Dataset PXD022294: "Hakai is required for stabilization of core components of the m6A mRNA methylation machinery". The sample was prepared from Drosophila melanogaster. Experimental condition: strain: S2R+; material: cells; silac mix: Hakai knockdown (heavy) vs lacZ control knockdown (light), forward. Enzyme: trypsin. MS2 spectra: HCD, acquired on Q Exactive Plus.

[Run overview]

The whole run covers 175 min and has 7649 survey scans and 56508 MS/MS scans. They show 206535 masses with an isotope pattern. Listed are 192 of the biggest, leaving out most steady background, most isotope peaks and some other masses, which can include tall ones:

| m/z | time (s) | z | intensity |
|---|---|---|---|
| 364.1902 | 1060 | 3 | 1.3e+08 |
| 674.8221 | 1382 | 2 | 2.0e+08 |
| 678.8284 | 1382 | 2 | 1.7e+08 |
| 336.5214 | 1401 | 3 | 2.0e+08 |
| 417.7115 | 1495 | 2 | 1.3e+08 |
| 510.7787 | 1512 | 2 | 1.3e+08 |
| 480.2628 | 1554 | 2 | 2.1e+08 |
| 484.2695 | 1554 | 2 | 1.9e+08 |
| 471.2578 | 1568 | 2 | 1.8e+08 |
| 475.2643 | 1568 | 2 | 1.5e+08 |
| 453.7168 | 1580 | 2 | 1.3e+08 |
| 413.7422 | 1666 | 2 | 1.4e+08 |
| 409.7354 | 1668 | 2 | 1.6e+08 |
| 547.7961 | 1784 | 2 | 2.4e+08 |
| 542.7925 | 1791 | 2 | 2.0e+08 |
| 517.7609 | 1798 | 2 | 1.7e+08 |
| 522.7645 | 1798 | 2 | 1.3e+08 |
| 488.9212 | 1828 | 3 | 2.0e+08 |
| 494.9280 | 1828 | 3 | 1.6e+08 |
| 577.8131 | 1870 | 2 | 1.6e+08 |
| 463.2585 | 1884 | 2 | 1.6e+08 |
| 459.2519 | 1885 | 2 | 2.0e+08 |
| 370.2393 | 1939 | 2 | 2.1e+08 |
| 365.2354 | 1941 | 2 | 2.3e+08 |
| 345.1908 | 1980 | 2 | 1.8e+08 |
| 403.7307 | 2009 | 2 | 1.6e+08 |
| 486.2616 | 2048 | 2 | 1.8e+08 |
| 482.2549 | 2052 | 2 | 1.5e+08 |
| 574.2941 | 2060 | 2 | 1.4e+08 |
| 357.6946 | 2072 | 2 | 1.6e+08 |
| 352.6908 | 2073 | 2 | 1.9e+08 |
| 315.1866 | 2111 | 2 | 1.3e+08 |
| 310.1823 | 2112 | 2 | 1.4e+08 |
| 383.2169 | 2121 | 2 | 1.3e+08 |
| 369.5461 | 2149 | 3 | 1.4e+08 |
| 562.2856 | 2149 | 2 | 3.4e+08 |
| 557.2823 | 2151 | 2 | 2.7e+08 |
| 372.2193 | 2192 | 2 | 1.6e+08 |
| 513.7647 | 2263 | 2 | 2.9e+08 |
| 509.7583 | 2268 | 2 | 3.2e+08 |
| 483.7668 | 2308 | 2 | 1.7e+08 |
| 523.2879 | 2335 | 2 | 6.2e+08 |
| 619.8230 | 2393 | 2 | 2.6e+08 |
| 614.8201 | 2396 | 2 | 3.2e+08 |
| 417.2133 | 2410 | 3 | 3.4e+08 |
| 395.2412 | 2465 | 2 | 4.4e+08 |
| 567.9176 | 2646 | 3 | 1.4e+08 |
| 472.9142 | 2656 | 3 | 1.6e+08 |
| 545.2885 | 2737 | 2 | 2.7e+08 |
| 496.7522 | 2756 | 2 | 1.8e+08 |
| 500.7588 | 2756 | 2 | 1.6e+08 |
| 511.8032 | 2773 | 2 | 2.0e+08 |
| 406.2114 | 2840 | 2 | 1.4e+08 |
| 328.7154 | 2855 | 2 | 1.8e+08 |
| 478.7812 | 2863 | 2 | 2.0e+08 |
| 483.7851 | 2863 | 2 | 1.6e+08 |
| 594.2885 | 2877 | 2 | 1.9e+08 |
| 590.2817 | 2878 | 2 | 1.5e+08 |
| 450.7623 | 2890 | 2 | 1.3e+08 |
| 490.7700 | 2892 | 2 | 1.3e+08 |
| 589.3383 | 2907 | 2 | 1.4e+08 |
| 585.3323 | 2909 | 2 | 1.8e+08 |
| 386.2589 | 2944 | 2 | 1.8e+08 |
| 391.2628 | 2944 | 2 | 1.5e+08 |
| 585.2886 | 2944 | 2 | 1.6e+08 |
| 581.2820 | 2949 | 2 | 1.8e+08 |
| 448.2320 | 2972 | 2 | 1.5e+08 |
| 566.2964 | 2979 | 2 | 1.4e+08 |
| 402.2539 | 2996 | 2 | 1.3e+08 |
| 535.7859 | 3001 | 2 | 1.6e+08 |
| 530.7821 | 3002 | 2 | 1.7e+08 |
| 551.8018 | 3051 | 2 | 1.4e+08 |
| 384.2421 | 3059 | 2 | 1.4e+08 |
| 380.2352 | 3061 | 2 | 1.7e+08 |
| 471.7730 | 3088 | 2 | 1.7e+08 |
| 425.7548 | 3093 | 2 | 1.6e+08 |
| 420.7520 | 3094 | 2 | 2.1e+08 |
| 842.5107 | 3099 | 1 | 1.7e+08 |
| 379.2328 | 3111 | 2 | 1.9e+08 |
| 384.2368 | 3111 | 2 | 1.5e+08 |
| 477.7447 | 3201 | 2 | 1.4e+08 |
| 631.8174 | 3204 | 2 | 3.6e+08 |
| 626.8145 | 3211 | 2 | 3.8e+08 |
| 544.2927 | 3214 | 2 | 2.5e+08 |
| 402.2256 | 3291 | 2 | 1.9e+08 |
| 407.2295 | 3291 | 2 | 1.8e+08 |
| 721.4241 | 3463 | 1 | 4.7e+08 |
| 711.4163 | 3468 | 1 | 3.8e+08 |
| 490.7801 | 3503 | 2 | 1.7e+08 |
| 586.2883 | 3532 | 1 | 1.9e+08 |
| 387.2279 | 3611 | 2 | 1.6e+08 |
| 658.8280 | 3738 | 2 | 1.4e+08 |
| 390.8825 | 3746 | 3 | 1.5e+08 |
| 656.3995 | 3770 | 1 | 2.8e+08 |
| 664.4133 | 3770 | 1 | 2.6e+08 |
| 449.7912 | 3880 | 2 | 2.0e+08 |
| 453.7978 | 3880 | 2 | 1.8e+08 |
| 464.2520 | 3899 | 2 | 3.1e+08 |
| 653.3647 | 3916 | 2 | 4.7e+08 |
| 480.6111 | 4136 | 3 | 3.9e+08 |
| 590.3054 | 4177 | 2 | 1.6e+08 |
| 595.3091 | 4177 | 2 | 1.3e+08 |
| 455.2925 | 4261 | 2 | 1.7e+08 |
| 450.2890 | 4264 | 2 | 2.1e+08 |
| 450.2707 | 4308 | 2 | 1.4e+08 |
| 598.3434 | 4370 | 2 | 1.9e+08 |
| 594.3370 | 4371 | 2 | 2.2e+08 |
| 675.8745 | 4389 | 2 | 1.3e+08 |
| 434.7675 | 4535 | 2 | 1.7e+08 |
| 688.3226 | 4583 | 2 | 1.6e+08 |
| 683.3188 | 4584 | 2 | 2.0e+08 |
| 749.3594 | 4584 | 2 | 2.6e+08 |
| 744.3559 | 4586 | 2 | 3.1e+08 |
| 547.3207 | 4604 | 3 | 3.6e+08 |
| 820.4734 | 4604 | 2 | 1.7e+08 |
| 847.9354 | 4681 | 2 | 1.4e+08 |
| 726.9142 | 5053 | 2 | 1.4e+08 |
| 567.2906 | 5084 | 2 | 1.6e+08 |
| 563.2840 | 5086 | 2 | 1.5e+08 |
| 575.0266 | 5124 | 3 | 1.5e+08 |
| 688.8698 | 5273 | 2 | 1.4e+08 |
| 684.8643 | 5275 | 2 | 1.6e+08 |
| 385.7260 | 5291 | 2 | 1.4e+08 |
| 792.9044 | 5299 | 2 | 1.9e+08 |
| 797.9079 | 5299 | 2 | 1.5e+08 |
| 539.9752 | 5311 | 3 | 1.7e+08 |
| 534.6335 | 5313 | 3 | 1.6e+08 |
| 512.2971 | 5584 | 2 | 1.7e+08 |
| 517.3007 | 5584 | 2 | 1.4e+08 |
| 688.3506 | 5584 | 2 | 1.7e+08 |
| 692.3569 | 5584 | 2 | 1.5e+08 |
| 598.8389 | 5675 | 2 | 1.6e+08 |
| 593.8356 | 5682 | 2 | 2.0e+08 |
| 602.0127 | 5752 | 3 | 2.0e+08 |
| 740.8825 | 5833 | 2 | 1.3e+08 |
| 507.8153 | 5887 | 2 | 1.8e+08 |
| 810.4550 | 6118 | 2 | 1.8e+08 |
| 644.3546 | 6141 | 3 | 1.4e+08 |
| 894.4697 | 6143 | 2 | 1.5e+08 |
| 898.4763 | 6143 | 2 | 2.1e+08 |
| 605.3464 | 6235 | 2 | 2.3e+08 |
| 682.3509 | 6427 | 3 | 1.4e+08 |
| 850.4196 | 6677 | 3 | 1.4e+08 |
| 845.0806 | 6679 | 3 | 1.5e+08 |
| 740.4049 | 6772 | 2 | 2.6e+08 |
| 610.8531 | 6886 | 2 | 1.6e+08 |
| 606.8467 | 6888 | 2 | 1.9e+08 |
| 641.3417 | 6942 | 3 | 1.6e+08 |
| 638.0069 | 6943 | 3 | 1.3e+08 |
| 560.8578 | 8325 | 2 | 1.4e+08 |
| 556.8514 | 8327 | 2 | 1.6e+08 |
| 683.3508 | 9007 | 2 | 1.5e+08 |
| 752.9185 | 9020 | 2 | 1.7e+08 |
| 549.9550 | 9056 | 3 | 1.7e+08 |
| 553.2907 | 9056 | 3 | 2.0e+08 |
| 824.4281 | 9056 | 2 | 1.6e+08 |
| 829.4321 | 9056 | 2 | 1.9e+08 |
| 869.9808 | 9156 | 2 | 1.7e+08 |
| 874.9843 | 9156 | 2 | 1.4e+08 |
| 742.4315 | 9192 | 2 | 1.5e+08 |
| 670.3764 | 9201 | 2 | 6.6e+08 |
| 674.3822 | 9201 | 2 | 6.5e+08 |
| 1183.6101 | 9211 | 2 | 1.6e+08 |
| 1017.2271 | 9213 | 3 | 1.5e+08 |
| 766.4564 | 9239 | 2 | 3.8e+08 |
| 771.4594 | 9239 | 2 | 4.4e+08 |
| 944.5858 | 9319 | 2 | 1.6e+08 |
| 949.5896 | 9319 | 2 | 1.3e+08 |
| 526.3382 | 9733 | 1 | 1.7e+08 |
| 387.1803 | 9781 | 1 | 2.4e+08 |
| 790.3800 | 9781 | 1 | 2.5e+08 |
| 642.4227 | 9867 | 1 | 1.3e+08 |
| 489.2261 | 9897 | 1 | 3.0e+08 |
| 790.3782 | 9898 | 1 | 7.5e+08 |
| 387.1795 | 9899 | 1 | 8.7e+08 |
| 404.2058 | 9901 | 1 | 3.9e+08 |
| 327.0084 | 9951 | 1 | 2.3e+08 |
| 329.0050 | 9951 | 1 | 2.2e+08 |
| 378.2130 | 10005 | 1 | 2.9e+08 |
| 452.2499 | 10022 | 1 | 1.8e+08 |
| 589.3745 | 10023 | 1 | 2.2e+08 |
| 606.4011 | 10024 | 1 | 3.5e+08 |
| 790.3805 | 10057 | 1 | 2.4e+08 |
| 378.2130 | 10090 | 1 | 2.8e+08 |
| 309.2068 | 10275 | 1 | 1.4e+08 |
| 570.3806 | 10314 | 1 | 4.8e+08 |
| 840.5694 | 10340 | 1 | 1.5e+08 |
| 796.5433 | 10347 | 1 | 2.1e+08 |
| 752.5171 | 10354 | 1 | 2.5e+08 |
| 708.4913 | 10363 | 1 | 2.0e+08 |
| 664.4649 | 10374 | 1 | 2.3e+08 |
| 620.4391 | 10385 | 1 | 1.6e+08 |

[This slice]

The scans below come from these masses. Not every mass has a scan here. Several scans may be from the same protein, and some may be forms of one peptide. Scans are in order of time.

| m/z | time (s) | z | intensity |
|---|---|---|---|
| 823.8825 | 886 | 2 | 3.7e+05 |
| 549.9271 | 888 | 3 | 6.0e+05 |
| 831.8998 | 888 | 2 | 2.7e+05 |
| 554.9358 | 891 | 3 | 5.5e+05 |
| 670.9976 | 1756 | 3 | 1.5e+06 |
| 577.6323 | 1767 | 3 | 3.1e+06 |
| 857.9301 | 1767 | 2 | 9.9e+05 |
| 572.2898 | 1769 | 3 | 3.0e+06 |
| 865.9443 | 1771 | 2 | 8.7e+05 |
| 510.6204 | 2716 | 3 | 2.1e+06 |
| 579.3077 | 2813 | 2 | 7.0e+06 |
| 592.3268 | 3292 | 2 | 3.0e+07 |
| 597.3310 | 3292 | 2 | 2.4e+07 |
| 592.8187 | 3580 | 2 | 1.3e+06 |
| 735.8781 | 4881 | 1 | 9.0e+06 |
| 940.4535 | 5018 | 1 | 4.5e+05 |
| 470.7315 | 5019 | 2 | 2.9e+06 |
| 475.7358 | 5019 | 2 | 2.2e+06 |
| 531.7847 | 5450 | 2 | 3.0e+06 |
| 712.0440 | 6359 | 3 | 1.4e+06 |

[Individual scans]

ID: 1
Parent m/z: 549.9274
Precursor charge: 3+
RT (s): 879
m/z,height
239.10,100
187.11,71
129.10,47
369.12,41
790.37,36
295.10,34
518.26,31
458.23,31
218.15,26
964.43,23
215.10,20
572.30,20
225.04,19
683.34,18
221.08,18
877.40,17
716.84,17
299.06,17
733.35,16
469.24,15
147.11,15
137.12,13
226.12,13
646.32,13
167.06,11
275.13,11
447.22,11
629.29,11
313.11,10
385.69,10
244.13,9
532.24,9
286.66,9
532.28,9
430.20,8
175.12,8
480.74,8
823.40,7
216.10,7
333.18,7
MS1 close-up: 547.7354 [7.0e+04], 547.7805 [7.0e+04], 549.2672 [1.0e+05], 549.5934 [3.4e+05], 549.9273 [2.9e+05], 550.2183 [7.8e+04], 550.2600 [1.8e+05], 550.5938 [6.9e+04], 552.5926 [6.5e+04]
Potential peptides:
1. DVKDPQSSGSQANDAK as its M+1 isotope | secure, 99%
Protein: AT18503p (CG11184, Q6NN82)
Explained peaks: 129.10 = y1-H2O; 147.11 = y1; 187.11 = a2; 215.10 = b2; 216.10 = int. QS; 218.15 = y2; 226.12 = int. PQ; 244.13 = int. KD; 333.18 = y3; 385.69 = b7^2+; 430.20 = y4-NH3; 447.22 = y4; 458.23 = b4; 469.24 = int. KDPQ; 518.26 = y5; 629.29 = y6-NH3; 646.32 = y6; 683.34 = b6; 716.84 = y14^2+; 733.35 = y7; 790.37 = y8; 877.40 = y9; 964.43 = y10

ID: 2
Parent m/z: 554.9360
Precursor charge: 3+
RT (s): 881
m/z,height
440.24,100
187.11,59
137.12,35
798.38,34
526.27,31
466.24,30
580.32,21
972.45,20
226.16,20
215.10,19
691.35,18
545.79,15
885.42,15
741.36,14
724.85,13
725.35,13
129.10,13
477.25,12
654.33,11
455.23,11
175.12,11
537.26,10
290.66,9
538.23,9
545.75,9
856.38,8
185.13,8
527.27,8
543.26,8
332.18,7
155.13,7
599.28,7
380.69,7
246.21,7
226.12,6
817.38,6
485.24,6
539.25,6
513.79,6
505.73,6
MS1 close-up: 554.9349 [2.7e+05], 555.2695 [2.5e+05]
Potential peptides:
1. DVK(+8)DPQSSGSQANDAK(+8) | secure, 99%
Protein: AT18503p (CG11184, Q6NN82)
Explained peaks: 137.12 = y1-H2O; 155.13 = y1; 187.11 = a2; 215.10 = b2; 226.12 = int. PQ; 226.16 = y2; 380.69 = b7-H2O^2+; 455.23 = y4; 466.24 = b4; 477.25 = int. K(+8)DPQ; 526.27 = y5; 599.28 = y12^2+; 654.33 = y6; 691.35 = b6; 724.85 = y14^2+; 725.35 = y14^2+ 13C; 741.36 = y7; 798.38 = y8; 885.42 = y9; 972.45 = y10

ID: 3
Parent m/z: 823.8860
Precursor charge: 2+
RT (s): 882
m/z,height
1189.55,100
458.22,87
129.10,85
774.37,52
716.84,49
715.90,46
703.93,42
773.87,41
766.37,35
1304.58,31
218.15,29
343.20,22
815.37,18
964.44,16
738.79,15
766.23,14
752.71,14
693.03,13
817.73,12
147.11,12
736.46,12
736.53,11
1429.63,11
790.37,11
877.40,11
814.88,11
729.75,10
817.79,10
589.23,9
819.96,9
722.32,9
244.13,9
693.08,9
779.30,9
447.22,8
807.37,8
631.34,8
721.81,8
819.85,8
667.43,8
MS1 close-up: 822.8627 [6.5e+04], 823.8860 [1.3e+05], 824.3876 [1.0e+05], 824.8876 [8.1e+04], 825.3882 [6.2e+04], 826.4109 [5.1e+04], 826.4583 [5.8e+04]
Potential peptides:
1. DVKDPQSSGSQANDAK | secure, 99%
Protein: AT18503p (CG11184, Q6NN82)
Explained peaks: 129.10 = y1-H2O; 147.11 = y1; 218.15 = y2; 244.13 = int. KD; 343.20 = b3; 447.22 = y4; 458.22 = b4; 716.84 = y14^2+; 766.37 = y15^2+; 790.37 = y8; 814.88 = p-H2O^2+; 815.37 = p-NH3^2+; 877.40 = y9; 964.44 = y10; 1189.55 = y12; 1304.58 = y13; 1429.63 = b14

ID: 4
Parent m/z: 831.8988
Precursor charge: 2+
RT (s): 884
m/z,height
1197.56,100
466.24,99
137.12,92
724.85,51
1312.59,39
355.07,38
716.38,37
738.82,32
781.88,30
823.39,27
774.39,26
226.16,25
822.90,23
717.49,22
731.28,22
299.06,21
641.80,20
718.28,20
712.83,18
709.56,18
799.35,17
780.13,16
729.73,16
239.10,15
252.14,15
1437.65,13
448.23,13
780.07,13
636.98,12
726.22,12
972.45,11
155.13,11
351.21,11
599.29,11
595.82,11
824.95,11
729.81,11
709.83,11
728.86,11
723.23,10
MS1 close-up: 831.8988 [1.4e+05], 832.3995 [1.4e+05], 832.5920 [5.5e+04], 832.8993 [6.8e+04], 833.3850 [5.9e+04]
The same neutral mass as scan 2, in a different charge state and at about the same time. Recurring here: that scan's b4, y1, y2, y10, y12^2+ and y14^2+.
Potential peptides:
1. DVK(+8)DPQSSGSQANDAK(+8) | probable, 90%
Protein: AT18503p (CG11184, Q6NN82)
Explained peaks: 137.12 = y1-H2O; 155.13 = y1; 226.16 = y2; 252.14 = int. K(+8)D; 351.21 = b3; 448.23 = b4-H2O; 466.24 = b4; 599.29 = y12^2+; 724.85 = y14^2+; 774.39 = y15^2+; 822.90 = p-H2O^2+; 823.39 = p-NH3^2+; 972.45 = y10; 1197.56 = y12; 1312.59 = y13

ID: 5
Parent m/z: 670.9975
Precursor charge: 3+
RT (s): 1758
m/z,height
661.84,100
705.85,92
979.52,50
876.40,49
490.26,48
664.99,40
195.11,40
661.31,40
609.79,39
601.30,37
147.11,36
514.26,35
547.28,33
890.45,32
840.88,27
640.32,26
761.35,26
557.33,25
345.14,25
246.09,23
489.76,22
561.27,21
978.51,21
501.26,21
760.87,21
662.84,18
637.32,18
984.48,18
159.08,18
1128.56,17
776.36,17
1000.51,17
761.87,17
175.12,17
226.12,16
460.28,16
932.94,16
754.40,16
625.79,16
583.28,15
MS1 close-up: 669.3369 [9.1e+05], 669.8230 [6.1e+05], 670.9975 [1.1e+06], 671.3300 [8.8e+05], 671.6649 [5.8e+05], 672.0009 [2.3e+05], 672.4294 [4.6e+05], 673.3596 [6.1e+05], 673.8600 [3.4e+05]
Potential peptides:
1. TGADKQPAGSAHETAEEAIK | secure, 99%
Protein: AT18503p (CG11184, Q6NN82)
Explained peaks: 147.11 = y1; 159.08 = b2; 226.12 = int. QP; 345.14 = b4; 460.28 = y4; 514.26 = y9^2+; 561.27 = b12^2+; 583.28 = b6-H2O; 601.30 = b6; 625.79 = b13^2+; 637.32 = y19^3+; 664.99 = p-H2O^3+; 705.85 = y14^2+; 760.87 = y15-H2O^2+; 776.36 = b16^2+; 840.88 = b17^2+; 876.40 = b18^2+; 890.45 = y8; 932.94 = b19^2+; 984.48 = b11

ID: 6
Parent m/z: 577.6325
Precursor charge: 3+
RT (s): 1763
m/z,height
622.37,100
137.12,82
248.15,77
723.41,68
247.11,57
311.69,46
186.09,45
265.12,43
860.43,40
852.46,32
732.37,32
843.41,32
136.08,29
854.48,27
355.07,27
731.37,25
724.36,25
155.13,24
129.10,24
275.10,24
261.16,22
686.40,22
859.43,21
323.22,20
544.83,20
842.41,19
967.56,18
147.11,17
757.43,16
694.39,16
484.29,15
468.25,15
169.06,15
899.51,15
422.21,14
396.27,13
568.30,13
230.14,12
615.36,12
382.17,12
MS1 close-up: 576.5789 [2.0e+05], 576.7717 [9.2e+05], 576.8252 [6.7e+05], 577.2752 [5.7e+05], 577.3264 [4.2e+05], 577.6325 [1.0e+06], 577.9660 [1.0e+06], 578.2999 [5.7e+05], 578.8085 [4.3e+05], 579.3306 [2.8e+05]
Potential peptides:
1. EK(+8)PATENTETPEAAVK(+8) | probable, 90%
Protein: AT18503p (CG11184, Q6NN82)
Explained peaks: 137.12 = y1-H2O; 155.13 = y1; 248.15 = b2-H2O; 311.69 = y6^2+; 396.27 = y4; 468.25 = y9-H2O^2+; 622.37 = y6; 723.41 = y7; 724.36 = y14-H2O^2+; 852.46 = y8

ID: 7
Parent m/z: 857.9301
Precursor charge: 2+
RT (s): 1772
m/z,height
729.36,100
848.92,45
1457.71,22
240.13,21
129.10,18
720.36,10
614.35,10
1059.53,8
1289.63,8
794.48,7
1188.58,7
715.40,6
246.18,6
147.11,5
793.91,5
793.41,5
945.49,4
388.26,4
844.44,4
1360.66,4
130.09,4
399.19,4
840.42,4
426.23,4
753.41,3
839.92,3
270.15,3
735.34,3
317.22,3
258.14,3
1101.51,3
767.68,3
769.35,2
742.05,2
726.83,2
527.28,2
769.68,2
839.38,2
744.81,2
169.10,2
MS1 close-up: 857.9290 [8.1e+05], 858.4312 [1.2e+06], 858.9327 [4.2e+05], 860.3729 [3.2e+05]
Potential peptides:
1. EKPATENTETPEAAVK | secure, 99%
Protein: AT18503p (CG11184, Q6NN82)
Explained peaks: 129.10 = y1-H2O; 130.09 = y1-NH3; 147.11 = y1; 169.10 = int. PA; 240.13 = b2-H2O; 246.18 = y2; 258.14 = b2; 270.15 = int. PAT; 317.22 = y3; 388.26 = y4; 399.19 = int. PATE; 426.23 = b4; 527.28 = b5; 614.35 = y6; 715.40 = y7; 720.36 = y14-H2O^2+; 726.83 = b14-NH3^2+; 729.36 = y14^2+; 735.34 = b14^2+; 793.41 = y15^2+; 793.91 = y15^2+ 13C; 844.44 = y8; 848.92 = p-H2O^2+; 945.49 = y9; 1059.53 = y10; 1101.51 = b10; 1188.58 = y11; 1289.63 = y12; 1360.66 = y13; 1457.71 = y14

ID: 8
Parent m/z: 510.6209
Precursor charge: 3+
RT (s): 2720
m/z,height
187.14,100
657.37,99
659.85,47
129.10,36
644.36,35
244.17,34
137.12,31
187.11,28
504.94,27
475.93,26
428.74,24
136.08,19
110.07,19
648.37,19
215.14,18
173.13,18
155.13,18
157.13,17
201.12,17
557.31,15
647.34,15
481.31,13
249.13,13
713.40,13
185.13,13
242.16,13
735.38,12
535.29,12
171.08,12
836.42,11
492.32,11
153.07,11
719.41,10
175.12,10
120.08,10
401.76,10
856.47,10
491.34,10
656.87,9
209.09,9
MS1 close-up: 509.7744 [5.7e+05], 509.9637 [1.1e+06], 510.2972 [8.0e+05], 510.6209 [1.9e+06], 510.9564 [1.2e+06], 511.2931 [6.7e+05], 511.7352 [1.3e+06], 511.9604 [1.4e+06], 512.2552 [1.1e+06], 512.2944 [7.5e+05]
Potential peptides:
1. NKDRPSIAIYQPK | probable, 90%
Protein: AT18503p (CG11184, Q6NN82)
Explained peaks: 129.10 = y1-H2O; 136.08 = imm(Y); 171.08 = b3-NH3^2+; 244.17 = y2; 249.13 = b4-NH3^2+; 504.94 = p-NH3^3+; 535.29 = y4; 644.36 = y11^2+; 648.37 = y5; 719.41 = y6

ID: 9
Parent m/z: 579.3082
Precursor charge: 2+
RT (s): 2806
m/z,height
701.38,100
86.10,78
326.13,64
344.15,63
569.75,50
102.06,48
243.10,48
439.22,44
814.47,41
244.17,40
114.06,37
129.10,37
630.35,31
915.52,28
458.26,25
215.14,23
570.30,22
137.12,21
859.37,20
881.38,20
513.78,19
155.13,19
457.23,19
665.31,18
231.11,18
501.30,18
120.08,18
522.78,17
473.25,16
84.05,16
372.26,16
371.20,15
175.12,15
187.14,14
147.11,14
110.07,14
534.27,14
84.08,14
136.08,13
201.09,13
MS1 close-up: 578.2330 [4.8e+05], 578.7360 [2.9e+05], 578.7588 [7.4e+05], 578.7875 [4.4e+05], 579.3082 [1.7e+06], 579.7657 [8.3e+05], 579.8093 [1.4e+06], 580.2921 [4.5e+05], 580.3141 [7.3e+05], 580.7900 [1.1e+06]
Potential peptides:
1. (ac)-AETLAEEKPK | secure, 99%
Protein: AT18503p (CG11184, Q6NN82)
Explained peaks: 84.05 = imm(E-H2O); 84.08 = imm(K-NH3); 86.10 = imm(L/I); 102.06 = imm(E); 114.06 = b1; 129.10 = y1-H2O; 147.11 = y1; 187.14 = int. TL-CO; 201.09 = int. AE; 215.14 = int. TL; 243.10 = b2; 244.17 = y2; 326.13 = b3-H2O; 344.15 = b3; 372.26 = y3; 439.22 = b4-H2O; 457.23 = b4; 458.26 = y8^2+; 501.30 = y4; 513.78 = y9-H2O^2+; 522.78 = y9^2+; 570.30 = p-H2O^2+; 630.35 = y5; 701.38 = y6; 814.47 = y7; 915.52 = y8

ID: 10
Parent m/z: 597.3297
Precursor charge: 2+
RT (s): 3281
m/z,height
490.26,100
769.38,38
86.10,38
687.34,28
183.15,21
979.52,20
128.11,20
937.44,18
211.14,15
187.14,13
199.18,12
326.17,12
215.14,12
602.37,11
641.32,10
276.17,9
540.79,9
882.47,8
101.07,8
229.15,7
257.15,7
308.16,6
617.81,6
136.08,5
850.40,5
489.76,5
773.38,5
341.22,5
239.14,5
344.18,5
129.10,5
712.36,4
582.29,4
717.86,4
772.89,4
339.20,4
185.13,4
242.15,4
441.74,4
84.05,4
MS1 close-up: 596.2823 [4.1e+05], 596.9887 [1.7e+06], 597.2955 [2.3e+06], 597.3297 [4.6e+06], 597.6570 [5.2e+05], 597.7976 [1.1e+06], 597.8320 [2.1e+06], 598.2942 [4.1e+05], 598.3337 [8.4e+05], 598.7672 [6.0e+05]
Potential peptides:
1. ITPLGAGQDVGR(+10) | secure, 99%
Protein: Integrator complex subunit 11 (IntS11, Q9VAH9)
Explained peaks: 84.05 = imm(Q-NH3); 86.10 = imm(L/I); 101.07 = imm(Q); 183.15 = int. PL-CO; 185.13 = y1; 187.14 = a2; 211.14 = int. PL; 215.14 = b2; 242.15 = y2; 339.20 = int. PLGA; 341.22 = y3; 441.74 = y9^2+; 490.26 = y10^2+; 540.79 = y11^2+; 641.32 = y6; 712.36 = y7; 769.38 = y8; 882.47 = y9; 979.52 = y10

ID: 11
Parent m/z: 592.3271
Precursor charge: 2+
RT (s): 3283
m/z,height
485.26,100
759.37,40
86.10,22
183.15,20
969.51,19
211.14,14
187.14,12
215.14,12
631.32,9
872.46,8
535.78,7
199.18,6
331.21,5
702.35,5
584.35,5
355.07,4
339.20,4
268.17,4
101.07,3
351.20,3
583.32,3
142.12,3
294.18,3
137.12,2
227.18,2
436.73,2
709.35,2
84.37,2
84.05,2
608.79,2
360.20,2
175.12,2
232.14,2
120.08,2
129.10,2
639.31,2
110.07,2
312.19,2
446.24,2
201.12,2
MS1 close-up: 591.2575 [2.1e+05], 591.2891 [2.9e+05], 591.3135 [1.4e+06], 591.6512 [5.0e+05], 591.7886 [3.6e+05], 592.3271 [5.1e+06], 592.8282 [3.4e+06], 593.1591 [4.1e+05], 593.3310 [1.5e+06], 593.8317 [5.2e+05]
Relative to scan 10, the neutral mass is about 10.01 Da lighter. Shared peaks include scan 10's b2. Shifted by that mass: that scan's y1 to 175.12, y2 to 232.14, y3 to 331.21, y6 to 631.32, y7 to 702.35.
Potential peptides:
1. ITPLGAGQDVGR | secure, 99%
Protein: Integrator complex subunit 11 (IntS11, Q9VAH9)
Explained peaks: 84.05 = imm(Q-NH3); 86.10 = imm(L/I); 101.07 = imm(Q); 175.12 = y1; 183.15 = int. PL-CO; 187.14 = a2; 211.14 = int. PL; 215.14 = b2; 232.14 = y2; 268.17 = int. PLG; 294.18 = b3-H2O; 312.19 = b3; 331.21 = y3; 339.20 = int. PLGA; 436.73 = y9^2+; 446.24 = y4; 485.26 = y10^2+; 535.78 = y11^2+; 583.32 = p-H2O^2+; 631.32 = y6; 702.35 = y7; 759.37 = y8; 872.46 = y9; 969.51 = y10

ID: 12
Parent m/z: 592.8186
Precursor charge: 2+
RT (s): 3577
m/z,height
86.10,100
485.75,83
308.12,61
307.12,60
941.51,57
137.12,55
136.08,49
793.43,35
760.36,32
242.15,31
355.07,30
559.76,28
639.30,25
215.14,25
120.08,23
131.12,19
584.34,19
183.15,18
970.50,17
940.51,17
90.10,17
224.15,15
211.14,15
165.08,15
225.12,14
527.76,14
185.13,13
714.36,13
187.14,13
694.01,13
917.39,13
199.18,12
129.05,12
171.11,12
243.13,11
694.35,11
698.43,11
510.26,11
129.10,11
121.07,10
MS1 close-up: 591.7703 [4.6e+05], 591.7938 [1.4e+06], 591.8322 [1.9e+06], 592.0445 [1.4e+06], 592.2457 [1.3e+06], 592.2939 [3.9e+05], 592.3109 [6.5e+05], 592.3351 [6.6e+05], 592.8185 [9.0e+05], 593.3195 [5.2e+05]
Potential peptides: unassigned

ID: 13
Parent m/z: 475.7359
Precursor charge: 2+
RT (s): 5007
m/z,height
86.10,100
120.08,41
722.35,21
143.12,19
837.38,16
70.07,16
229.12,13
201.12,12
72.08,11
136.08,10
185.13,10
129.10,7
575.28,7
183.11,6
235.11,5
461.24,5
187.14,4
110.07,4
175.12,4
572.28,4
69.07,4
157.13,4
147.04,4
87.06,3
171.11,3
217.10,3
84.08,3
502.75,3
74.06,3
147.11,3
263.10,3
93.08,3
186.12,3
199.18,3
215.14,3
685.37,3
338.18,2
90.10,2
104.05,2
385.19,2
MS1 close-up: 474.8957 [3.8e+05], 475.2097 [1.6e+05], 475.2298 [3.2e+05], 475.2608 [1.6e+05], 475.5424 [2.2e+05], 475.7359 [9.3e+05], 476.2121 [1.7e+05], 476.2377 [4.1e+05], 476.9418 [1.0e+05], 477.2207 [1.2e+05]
Potential peptides:
1. IDFNFER(+10) | secure, 99%
Protein: AT18503p (CG11184, Q6NN82)
Explained peaks: 86.10 = imm(L/I); 87.06 = imm(N); 120.08 = imm(F); 185.13 = y1; 201.12 = a2; 229.12 = b2; 235.11 = int. DF-CO; 263.10 = int. DF; 461.24 = y3; 575.28 = y4; 722.35 = y5; 837.38 = y6

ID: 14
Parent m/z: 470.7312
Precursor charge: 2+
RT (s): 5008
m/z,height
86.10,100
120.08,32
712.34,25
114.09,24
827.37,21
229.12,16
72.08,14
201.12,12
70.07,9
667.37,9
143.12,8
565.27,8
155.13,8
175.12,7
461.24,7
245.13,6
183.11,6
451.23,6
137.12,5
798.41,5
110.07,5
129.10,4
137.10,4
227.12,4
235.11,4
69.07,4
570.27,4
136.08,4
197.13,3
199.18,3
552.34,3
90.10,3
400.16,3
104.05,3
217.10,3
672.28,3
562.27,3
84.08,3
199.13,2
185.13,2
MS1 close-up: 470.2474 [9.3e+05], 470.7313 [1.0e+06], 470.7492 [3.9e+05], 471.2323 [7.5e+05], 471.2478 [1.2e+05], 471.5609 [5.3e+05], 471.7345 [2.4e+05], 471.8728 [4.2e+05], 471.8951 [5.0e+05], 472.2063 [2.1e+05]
Against scan 13, the neutral mass is about 10.01 Da lighter. The peaks in common include that scan's b2. Moved by the same mass: scan 13's y1 to 175.12, y3 to 451.23, y4 to 565.27, y5 to 712.34, y6 to 827.37.
Potential peptides:
1. IDFNFER | probable, 85%
Protein: AT18503p (CG11184, Q6NN82)
Explained peaks: 86.10 = imm(L/I); 120.08 = imm(F); 175.12 = y1; 201.12 = a2; 229.12 = b2; 451.23 = y3; 565.27 = y4; 712.34 = y5; 827.37 = y6

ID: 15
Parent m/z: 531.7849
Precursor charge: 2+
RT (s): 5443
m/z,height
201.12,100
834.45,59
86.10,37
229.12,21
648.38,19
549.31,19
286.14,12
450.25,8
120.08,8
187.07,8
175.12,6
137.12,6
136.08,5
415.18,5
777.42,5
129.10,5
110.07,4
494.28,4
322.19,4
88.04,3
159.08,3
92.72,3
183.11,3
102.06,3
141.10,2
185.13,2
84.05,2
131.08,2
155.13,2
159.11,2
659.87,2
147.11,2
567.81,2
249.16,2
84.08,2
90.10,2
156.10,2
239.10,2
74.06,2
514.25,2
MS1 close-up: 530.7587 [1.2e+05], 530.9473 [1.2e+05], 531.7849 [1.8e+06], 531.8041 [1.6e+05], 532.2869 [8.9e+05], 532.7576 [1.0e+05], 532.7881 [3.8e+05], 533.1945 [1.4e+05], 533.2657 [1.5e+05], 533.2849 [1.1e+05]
Potential peptides:
1. DIGEVVQFR | secure, 99%
Protein: AT18503p (CG11184, Q6NN82)
Explained peaks: 84.05 = imm(E-H2O); 86.10 = imm(L/I); 88.04 = a1; 102.06 = imm(E); 120.08 = imm(F); 159.08 = int. GE-CO; 175.12 = y1; 187.07 = int. GE; 201.12 = a2; 229.12 = b2; 286.14 = b3; 322.19 = y2; 415.18 = b4; 450.25 = y3; 514.25 = b5; 549.31 = y4; 648.38 = y5; 777.42 = y6; 834.45 = y7

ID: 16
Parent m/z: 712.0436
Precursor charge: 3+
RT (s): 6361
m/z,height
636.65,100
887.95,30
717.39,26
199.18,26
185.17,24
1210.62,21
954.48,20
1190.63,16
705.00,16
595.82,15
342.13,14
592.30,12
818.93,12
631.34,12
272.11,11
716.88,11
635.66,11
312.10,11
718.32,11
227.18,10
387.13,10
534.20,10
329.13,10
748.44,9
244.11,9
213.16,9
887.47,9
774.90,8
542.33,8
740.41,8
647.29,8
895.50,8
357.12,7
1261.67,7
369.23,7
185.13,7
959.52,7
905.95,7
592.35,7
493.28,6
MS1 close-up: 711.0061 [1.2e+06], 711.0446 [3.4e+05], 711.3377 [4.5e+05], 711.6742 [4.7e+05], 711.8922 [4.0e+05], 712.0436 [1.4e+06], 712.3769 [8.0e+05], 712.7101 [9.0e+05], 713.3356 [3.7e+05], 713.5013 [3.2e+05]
Potential peptides: no confident match

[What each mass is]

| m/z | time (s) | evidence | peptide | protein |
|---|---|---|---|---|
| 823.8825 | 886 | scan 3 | DVKDPQSSGSQANDAK | AT18503p (Q6NN82) |
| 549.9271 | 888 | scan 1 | DVKDPQSSGSQANDAK as its M+1 isotope | AT18503p (Q6NN82) |
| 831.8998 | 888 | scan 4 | DVK(+8)DPQSSGSQANDAK(+8) | AT18503p (Q6NN82) |
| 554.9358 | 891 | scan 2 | DVK(+8)DPQSSGSQANDAK(+8) | AT18503p (Q6NN82) |
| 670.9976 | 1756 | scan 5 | TGADKQPAGSAHETAEEAIK | AT18503p (Q6NN82) |
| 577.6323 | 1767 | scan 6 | EK(+8)PATENTETPEAAVK(+8) | AT18503p (Q6NN82) |
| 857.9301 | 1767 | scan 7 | EKPATENTETPEAAVK | AT18503p (Q6NN82) |
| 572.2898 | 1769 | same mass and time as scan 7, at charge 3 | EKPATENTETPEAAVK | AT18503p (Q6NN82) |
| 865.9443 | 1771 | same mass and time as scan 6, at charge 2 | EK(+8)PATENTETPEAAVK(+8) | AT18503p (Q6NN82) |
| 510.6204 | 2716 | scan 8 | NKDRPSIAIYQPK | AT18503p (Q6NN82) |
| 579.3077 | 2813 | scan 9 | (ac)-AETLAEEKPK | AT18503p (Q6NN82) |
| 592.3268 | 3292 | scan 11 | ITPLGAGQDVGR | IntS11 |
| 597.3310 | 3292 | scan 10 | ITPLGAGQDVGR(+10) | IntS11 |
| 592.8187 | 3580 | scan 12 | not assigned | - |
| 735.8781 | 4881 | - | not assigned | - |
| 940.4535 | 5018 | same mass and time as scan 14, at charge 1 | IDFNFER | AT18503p (Q6NN82) |
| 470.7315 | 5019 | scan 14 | IDFNFER | AT18503p (Q6NN82) |
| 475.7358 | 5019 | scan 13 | IDFNFER(+10) | AT18503p (Q6NN82) |
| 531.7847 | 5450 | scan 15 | DIGEVVQFR | AT18503p (Q6NN82) |
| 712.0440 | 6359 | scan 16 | not assigned | - |

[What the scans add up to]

- Scans 1, 2, 3, 4, 5, 6, 7, 8, 9, 13, 14 and 15: 7 peptides of AT18503p (CG11184, Q6NN82). These scans cover residues 2-11, 84-92, 163-169, 242-257, 348-363, 378-397 and 411-423 of its 492 residues.